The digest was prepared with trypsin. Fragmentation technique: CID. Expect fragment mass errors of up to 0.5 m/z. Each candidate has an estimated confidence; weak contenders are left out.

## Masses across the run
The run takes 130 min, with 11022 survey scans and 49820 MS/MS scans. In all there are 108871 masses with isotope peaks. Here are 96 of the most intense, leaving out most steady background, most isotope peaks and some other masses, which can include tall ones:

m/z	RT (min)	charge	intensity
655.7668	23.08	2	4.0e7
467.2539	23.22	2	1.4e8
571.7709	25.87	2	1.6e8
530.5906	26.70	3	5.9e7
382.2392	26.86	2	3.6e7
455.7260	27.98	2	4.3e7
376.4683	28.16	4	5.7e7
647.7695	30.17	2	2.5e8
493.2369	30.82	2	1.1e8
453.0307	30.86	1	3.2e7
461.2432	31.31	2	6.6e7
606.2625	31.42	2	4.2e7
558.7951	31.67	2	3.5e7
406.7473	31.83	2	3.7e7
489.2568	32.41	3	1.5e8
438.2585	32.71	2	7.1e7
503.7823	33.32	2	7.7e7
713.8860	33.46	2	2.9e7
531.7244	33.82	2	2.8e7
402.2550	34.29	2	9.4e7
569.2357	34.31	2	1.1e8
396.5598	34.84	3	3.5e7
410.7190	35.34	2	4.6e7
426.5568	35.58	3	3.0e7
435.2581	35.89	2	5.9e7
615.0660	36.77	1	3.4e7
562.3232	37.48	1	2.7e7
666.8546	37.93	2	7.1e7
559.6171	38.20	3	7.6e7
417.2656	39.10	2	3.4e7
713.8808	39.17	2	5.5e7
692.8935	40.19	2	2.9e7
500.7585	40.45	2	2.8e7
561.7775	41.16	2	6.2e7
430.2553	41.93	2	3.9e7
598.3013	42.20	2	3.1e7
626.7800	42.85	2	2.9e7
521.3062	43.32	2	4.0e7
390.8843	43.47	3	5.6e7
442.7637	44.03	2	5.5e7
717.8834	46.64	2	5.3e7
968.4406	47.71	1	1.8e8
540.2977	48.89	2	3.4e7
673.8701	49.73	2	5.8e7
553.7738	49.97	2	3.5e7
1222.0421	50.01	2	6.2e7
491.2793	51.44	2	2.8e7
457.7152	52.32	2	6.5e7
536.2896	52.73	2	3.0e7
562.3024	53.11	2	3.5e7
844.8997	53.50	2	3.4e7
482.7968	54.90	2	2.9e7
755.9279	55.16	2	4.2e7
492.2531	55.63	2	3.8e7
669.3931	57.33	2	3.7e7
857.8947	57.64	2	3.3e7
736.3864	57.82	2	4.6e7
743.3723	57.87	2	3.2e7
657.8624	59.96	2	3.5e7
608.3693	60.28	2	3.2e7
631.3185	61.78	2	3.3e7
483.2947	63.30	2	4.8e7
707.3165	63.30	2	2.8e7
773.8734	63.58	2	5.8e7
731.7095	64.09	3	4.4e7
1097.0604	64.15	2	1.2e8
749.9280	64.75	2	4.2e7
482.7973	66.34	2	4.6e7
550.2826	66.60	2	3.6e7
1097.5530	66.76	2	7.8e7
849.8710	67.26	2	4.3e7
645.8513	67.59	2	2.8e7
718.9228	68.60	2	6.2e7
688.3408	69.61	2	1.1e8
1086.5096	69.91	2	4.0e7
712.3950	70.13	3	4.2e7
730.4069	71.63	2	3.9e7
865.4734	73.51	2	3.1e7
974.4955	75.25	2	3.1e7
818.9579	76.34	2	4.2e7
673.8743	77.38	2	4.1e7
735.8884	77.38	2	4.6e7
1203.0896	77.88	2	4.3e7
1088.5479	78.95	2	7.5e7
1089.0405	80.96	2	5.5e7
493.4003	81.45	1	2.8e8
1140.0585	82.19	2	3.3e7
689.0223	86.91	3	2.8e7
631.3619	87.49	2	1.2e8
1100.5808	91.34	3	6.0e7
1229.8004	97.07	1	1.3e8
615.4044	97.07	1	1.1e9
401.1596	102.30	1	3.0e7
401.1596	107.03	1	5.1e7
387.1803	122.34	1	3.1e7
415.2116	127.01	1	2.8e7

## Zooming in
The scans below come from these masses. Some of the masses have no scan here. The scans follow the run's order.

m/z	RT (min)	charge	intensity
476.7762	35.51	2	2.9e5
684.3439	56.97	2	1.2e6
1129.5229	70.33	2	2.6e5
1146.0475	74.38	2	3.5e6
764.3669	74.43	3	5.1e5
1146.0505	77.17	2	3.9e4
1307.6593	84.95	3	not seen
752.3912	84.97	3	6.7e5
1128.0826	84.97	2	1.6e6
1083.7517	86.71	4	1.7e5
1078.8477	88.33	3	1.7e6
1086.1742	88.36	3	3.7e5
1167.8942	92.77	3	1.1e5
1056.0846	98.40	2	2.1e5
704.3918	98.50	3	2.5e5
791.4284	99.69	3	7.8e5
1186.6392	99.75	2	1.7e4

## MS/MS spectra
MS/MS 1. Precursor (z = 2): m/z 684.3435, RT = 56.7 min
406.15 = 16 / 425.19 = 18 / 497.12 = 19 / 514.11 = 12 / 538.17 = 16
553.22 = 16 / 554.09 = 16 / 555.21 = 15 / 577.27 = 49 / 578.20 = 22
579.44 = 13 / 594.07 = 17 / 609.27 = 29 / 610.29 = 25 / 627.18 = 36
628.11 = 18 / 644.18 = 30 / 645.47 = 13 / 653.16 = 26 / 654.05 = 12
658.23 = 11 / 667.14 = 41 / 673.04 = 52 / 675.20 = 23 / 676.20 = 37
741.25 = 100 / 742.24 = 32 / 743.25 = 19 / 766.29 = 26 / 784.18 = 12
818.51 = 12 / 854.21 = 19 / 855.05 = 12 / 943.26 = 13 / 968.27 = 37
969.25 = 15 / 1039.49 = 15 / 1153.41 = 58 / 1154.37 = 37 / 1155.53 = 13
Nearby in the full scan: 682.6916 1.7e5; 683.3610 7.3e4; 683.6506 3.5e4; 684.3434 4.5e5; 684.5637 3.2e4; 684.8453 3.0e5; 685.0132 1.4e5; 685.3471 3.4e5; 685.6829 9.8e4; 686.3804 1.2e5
Interpreted peaks: {"y4": 406.15, "b5-NH3": 497.12, "b5": 514.11, "y5": 553.22, "y11²⁺": 577.27, "b6-H2O": 609.27, "b6": 627.18, "b6 iso1": 628.11, "b7-NH3 or y6-NH3": 667.14, "p-H2O²⁺": 675.20, "p-NH3²⁺": 676.20, "y7": 741.25, "y7 iso1": 742.24, "y8": 854.21, "y8 iso1": 855.05, "y9": 968.27, "y9 iso1": 969.25, "y10": 1039.49, "y11": 1153.41, "y11 iso1": 1154.37}
Candidate: TINANIGMFGAMK, probability 99%

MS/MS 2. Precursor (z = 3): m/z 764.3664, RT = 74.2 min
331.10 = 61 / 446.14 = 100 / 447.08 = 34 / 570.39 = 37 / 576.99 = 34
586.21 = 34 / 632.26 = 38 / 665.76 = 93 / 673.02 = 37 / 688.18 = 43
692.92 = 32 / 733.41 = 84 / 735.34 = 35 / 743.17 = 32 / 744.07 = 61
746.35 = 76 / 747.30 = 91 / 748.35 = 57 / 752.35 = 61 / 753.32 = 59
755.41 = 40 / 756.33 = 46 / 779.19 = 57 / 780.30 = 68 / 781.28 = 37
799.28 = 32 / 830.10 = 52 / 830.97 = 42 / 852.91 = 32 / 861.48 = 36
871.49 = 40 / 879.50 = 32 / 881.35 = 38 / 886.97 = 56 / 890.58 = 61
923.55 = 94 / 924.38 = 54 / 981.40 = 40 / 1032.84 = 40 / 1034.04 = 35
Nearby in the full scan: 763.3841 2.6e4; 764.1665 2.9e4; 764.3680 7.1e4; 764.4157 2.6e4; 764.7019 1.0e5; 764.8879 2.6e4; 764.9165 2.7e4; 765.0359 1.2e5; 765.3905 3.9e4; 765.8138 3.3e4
Interpreted peaks: {"y3": 331.10, "y4": 446.14, "y4 iso1": 447.08, "y5": 632.26, "b13²⁺": 692.92, "b6": 733.41, "y6": 779.19, "y14²⁺": 780.30, "y15²⁺": 861.48, "b16²⁺": 923.55, "b17²⁺": 981.40, "y18²⁺": 1032.84}
Candidate: LITELYSGEAGSYQFWDPSK, probability 90%

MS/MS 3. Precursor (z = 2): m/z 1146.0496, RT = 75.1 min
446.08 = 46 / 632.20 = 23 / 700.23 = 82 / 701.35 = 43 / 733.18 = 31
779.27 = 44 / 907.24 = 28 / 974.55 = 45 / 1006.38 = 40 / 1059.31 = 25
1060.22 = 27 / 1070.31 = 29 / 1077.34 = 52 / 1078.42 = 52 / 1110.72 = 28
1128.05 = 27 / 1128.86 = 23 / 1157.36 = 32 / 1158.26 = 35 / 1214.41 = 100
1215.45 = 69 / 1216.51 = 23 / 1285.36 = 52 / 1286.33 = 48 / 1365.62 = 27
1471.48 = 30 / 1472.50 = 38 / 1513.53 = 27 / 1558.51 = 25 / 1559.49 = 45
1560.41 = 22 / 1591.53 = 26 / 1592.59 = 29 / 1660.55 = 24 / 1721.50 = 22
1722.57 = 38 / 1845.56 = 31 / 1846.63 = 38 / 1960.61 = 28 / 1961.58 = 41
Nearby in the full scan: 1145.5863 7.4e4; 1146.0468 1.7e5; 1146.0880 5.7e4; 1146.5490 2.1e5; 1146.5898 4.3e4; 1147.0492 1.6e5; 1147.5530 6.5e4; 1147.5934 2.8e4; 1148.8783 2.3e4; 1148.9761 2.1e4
Same neutral mass as scan 2, at another charge. Shared peaks include scan 2's b6, y4, y5 and y6.
Interpreted peaks: {"y4": 446.08, "y5": 632.20, "b6": 733.18, "y6": 779.27, "y7": 907.24, "b9": 1006.38, "b10-H2O": 1059.31, "y8": 1070.31, "b10": 1077.34, "y9": 1157.36, "y10": 1214.41, "y10 iso1": 1215.45, "y11": 1285.36, "y11 iso1": 1286.33, "y13": 1471.48, "y14": 1558.51, "y15": 1721.50, "b17": 1960.61, "b17 iso1": 1961.58}
Candidate: LITELYSGEAGSYQFWDPSK, probability 99%

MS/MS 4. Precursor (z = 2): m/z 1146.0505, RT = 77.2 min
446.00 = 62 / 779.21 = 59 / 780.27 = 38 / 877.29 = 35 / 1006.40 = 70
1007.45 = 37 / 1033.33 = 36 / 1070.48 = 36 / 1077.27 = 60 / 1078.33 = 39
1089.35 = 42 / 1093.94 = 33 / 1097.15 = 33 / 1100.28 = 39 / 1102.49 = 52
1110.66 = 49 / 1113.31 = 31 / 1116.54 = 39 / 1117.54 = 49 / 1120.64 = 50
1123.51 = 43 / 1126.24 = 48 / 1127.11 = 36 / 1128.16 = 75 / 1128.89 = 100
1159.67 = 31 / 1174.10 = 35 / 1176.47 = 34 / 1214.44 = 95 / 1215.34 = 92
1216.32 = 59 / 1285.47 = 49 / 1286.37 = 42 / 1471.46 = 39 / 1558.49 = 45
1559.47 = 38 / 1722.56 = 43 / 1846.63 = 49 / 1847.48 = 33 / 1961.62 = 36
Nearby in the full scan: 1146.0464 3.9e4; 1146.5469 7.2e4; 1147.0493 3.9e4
Same precursor as scan 3, but 2 min later. The peaks in common include that scan's b10, y4, y6, y8, y10, y11, y13 and y14.
Interpreted peaks: {"y4": 446.00, "y6": 779.21, "y6 iso1": 780.27, "b8": 877.29, "b9": 1006.40, "b9 iso1": 1007.45, "y18²⁺": 1033.33, "y8": 1070.48, "b10": 1077.27, "b10 iso1": 1078.33, "y19²⁺": 1089.35, "y10": 1214.44, "y10 iso1": 1215.34, "y11": 1285.47, "y11 iso1": 1286.37, "y13": 1471.46, "y14": 1558.49, "y14 iso1": 1559.47}
Candidate: LITELYSGEAGSYQFWDPSK, probability 99%

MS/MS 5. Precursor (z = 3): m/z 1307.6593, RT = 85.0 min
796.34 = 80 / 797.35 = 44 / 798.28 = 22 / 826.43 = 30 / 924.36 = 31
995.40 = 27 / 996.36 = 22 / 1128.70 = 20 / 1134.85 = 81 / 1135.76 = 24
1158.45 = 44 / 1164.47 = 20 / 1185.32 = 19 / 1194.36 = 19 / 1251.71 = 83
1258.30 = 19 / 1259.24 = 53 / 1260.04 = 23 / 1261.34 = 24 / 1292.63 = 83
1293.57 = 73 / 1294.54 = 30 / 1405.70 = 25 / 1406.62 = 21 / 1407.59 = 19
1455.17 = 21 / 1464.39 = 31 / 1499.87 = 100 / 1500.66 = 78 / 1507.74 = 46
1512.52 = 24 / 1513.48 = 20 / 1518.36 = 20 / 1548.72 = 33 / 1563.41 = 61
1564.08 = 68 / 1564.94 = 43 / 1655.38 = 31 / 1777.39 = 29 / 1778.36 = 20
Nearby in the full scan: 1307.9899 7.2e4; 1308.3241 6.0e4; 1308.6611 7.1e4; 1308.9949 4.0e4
Interpreted peaks: {"y8": 796.34, "y8 iso1": 797.35, "b8": 826.43, "y9": 924.36, "y10": 995.40, "b21²⁺": 1185.32, "b22²⁺": 1258.30, "y13": 1292.63, "y13 iso1": 1293.57, "y14": 1405.70, "y14 iso1": 1406.62, "b26-NH3²⁺ or b26-H2O²⁺": 1455.17, "y27²⁺": 1499.87, "y28²⁺": 1548.72, "b28²⁺": 1563.41}
Candidate: RAVEAEGIPYTYVSSNYFASYFLPSLAQPGATTPPR, probability 90%

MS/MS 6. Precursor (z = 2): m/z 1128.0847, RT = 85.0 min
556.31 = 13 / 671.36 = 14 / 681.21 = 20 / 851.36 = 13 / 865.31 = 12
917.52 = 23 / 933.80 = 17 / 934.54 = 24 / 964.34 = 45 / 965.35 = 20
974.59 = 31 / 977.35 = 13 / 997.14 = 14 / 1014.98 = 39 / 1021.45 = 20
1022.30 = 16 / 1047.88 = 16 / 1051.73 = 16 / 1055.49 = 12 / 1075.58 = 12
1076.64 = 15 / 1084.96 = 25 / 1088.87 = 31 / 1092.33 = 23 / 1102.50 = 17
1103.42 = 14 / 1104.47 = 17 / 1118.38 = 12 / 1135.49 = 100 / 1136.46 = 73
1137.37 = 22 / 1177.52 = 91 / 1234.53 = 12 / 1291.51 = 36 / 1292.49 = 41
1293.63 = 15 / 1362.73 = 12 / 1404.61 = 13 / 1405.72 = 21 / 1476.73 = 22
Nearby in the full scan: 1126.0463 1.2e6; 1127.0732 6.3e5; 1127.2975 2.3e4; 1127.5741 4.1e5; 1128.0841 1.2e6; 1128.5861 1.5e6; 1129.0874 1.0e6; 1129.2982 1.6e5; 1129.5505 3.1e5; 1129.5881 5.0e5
Interpreted peaks: {"y6": 556.31, "y7": 671.36, "b7": 851.36, "b8": 964.34, "b8 iso1": 965.35, "y19²⁺": 997.14, "b9": 1021.45, "b9 iso1": 1022.30, "b10-H2O": 1102.50, "b10-H2O iso1": 1103.42, "y11": 1135.49, "y11 iso1": 1136.46, "y12": 1234.53, "y13": 1291.51, "y14": 1404.61}
Candidate: VYC(cam)PLFAIGVPGYFN(deam)GGVPVK, probability 85% / anything else, probability 15%

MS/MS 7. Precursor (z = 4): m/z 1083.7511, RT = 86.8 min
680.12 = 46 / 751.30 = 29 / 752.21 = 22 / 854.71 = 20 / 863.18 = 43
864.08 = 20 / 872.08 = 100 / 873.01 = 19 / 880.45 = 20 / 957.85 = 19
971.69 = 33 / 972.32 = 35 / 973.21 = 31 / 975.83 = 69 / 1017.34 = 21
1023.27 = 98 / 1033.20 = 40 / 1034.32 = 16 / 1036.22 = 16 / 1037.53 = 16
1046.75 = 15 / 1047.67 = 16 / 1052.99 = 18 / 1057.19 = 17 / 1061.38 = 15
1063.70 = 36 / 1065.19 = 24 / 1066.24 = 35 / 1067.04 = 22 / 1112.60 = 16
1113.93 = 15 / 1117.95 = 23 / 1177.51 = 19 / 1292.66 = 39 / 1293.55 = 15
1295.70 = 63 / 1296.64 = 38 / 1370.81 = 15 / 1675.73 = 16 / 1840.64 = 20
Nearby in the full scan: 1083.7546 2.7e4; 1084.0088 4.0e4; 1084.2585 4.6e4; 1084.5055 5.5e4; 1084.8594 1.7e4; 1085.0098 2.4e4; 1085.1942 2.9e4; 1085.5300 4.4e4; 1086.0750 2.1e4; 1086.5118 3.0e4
Interpreted peaks: {"b28³⁺": 1046.75, "y20²⁺": 1065.19, "y21-H2O²⁺": 1112.60, "y12-NH3": 1177.51}
Candidate: FEC(cam)C(cam)LSGDGQRVATGSYSNLFRVFGC(cam)APGSTEATTLEASK via the M+1 peak, probability 55% / anything else, probability 45%

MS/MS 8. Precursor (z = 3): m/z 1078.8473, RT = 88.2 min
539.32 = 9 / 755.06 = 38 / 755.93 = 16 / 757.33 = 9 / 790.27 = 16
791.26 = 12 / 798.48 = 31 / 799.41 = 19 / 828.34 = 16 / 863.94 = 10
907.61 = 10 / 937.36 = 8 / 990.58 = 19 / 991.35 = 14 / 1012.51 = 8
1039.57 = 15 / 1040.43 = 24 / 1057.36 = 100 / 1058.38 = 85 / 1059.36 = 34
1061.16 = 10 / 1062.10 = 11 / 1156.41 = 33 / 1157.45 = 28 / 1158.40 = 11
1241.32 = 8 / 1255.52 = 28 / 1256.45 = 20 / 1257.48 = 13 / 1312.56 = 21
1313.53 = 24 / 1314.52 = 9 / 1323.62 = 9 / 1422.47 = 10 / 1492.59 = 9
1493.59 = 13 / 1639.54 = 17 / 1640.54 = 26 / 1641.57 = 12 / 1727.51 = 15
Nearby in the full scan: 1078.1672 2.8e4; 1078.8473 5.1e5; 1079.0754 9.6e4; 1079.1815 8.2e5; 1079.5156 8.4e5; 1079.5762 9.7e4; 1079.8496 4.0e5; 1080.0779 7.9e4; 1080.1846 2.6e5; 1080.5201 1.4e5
Interpreted peaks: {"y14²⁺": 755.06, "y6": 790.27, "y15²⁺": 798.48, "b15²⁺": 863.94, "y17²⁺": 907.61, "b8": 937.36, "b18²⁺": 990.58, "b19²⁺ or y9-NH3": 1040.43, "y9": 1057.36, "y9 iso1": 1058.38, "y10": 1156.41, "y10 iso1": 1157.45, "y23-NH3²⁺": 1241.32, "y11": 1255.52, "y11 iso1": 1256.45, "y24²⁺": 1323.62, "b13": 1492.59, "b14": 1639.54}
Candidate: NVDNFFAENEQLAFSPGVVVPGIYYSDDK, probability 90%

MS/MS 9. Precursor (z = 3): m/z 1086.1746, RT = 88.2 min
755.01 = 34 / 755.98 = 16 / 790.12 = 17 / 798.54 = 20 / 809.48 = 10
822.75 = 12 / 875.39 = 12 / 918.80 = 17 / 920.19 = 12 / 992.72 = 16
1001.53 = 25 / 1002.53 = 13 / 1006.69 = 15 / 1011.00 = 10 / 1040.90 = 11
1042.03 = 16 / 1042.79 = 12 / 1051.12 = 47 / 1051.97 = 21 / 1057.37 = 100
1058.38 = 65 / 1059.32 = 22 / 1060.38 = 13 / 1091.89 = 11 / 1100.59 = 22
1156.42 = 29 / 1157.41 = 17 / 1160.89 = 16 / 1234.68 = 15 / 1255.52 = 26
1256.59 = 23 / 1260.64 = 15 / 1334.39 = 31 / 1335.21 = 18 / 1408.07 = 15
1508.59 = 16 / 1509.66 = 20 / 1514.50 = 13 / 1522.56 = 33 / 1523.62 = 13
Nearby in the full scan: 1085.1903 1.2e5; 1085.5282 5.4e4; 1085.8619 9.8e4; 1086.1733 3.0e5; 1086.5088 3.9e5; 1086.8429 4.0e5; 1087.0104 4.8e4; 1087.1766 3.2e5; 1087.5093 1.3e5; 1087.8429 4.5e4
Interpreted peaks: {"y14²⁺": 755.01, "y6": 790.12, "y15²⁺": 798.54, "b18²⁺": 1001.53, "b19-H2O²⁺": 1042.03, "b19²⁺": 1051.12, "y9": 1057.37, "y9 iso1": 1058.38, "b20²⁺": 1100.59, "y10": 1156.42, "y10 iso1": 1157.41, "y21²⁺": 1160.89, "y11": 1255.52, "y11 iso1": 1256.59, "y23²⁺": 1260.64, "y24²⁺": 1334.39, "y25²⁺": 1408.07, "y14": 1508.59, "b13": 1514.50, "y27²⁺": 1522.56}
Candidate: NVDNFFAENEQLAFSPGVVVPGIYYSDDK, carrying a sodium ion in place of a proton (+21.982 Da) at an undetermined site, probability 40% / anything else, probability 60%

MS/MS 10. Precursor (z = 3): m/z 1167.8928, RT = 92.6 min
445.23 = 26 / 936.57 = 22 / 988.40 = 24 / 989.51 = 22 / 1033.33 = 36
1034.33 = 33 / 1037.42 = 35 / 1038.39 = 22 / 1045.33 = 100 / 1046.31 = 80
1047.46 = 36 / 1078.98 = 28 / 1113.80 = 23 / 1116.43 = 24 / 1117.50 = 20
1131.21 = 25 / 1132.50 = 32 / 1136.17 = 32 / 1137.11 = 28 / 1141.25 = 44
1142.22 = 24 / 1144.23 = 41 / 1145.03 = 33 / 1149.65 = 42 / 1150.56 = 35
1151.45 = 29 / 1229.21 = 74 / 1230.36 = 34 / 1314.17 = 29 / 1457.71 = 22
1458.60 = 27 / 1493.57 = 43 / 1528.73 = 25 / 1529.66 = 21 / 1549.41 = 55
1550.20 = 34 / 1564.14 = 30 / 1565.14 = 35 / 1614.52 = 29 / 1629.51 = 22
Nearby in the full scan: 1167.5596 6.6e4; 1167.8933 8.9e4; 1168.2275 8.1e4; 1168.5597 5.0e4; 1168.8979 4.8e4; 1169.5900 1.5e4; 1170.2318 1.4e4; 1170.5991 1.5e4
Interpreted peaks: {"y18²⁺": 936.57, "y20²⁺": 1037.42, "b20²⁺": 1078.98, "b21²⁺": 1136.17, "b11": 1229.21, "b27²⁺": 1457.71, "b28²⁺": 1493.57, "b29²⁺": 1528.73, "b30²⁺": 1564.14, "b15": 1629.51}
Candidate: QFGGFVSDYEVAEEASQLQADLAGSKWAAAVQ(deam)K, probability 40% / Q(deam)FGGFVSDYEVAEEASQLQADLAGSKWAAAVQK, probability 10% / QFGGFVSDYEVAEEASQLQADLAGSKWAAAVQK via the M+1 peak, probability 5% / anything else, probability 45%

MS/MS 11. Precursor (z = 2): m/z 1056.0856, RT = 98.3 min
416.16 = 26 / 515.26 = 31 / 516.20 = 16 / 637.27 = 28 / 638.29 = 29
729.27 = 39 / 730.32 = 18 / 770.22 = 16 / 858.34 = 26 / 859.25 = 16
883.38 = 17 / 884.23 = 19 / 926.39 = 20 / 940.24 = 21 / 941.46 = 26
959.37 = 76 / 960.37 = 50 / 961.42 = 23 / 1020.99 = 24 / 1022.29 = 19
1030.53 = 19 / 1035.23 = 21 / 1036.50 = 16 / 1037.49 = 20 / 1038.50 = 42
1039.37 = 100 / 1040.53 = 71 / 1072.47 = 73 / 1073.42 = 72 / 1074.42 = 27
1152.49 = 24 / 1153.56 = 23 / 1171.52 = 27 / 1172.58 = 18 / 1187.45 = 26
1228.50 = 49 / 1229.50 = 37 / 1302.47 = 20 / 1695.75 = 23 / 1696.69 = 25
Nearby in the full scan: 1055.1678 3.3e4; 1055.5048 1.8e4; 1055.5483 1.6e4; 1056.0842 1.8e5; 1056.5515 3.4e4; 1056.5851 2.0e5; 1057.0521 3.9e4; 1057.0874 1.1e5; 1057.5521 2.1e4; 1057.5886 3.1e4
Interpreted peaks: {"y3": 416.16, "y4": 515.26, "b6-H2O": 637.27, "y6": 729.27, "y6 iso1": 730.32, "b7": 770.22, "y7": 858.34, "y7 iso1": 859.25, "b8": 883.38, "b9": 940.24, "y8-H2O": 941.46, "y8": 959.37, "y8 iso1": 960.37, "b10": 1039.37, "b10 iso1": 1040.53, "y9": 1072.47, "b11": 1152.49, "y10": 1171.52, "y10 iso1": 1172.58, "y11": 1228.50, "y11 iso1": 1229.50, "b16": 1695.75, "b16 iso1": 1696.69}
Candidate: IDIIAEDLGVITEDVVQLR, probability 99%

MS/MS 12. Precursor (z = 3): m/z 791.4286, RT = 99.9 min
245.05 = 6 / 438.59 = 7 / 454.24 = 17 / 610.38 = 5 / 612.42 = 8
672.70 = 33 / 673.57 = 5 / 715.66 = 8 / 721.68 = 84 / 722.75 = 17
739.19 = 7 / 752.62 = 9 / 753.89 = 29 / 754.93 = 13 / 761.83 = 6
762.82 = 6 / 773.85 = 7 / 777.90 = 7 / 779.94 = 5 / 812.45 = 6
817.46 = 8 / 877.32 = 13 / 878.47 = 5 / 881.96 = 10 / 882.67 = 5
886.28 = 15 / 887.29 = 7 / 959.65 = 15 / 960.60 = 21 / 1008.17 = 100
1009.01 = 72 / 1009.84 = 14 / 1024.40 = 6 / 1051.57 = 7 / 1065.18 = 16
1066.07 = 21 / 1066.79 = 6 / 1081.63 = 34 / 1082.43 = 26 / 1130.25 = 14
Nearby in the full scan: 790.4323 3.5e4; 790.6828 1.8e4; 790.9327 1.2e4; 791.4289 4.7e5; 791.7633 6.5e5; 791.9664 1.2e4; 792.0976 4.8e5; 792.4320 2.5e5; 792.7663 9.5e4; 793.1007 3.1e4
Interpreted peaks: {"y4": 454.24, "y6": 610.38, "y11²⁺": 612.42, "y18³⁺": 672.70, "y19³⁺": 721.68, "y20³⁺": 753.89, "y14²⁺": 761.83, "y15²⁺": 812.45, "b14²⁺": 817.46, "y16-H2O²⁺ or y16-NH3²⁺": 877.32, "b15²⁺": 881.96, "y16²⁺": 886.28, "y17²⁺": 959.65, "y18²⁺": 1008.17, "b19²⁺": 1065.18, "y19²⁺": 1081.63, "y20²⁺": 1130.25}
Candidate: IPFPFFTAIDSLFHEGVPLPK, probability 99%

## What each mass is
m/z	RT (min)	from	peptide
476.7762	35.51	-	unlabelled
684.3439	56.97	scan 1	TINANIGMFGAMK
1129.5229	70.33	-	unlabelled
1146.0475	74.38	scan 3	LITELYSGEAGSYQFWDPSK
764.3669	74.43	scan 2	LITELYSGEAGSYQFWDPSK
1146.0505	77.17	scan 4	LITELYSGEAGSYQFWDPSK
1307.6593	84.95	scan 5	RAVEAEGIPYTYVSSNYFASYFLPSLAQPGATTPPR
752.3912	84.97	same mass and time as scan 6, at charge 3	VYC(cam)PLFAIGVPGYFN(deam)GGVPVK
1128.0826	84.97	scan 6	VYC(cam)PLFAIGVPGYFN(deam)GGVPVK
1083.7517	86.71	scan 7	FEC(cam)C(cam)LSGDGQRVATGSYSNLFRVFGC(cam)APGSTEATTLEASK via the M+1 peak (uncertain)
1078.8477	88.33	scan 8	NVDNFFAENEQLAFSPGVVVPGIYYSDDK
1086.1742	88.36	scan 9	NVDNFFAENEQLAFSPGVVVPGIYYSDDK and a sodium ion in place of a proton (+21.982 Da), position not fixed by the fragments (only a guess)
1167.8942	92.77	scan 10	QFGGFVSDYEVAEEASQLQADLAGSKWAAAVQ(deam)K (only a guess)
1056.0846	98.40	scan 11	IDIIAEDLGVITEDVVQLR
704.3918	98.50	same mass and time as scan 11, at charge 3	IDIIAEDLGVITEDVVQLR
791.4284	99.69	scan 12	IPFPFFTAIDSLFHEGVPLPK
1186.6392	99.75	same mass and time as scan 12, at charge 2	IPFPFFTAIDSLFHEGVPLPK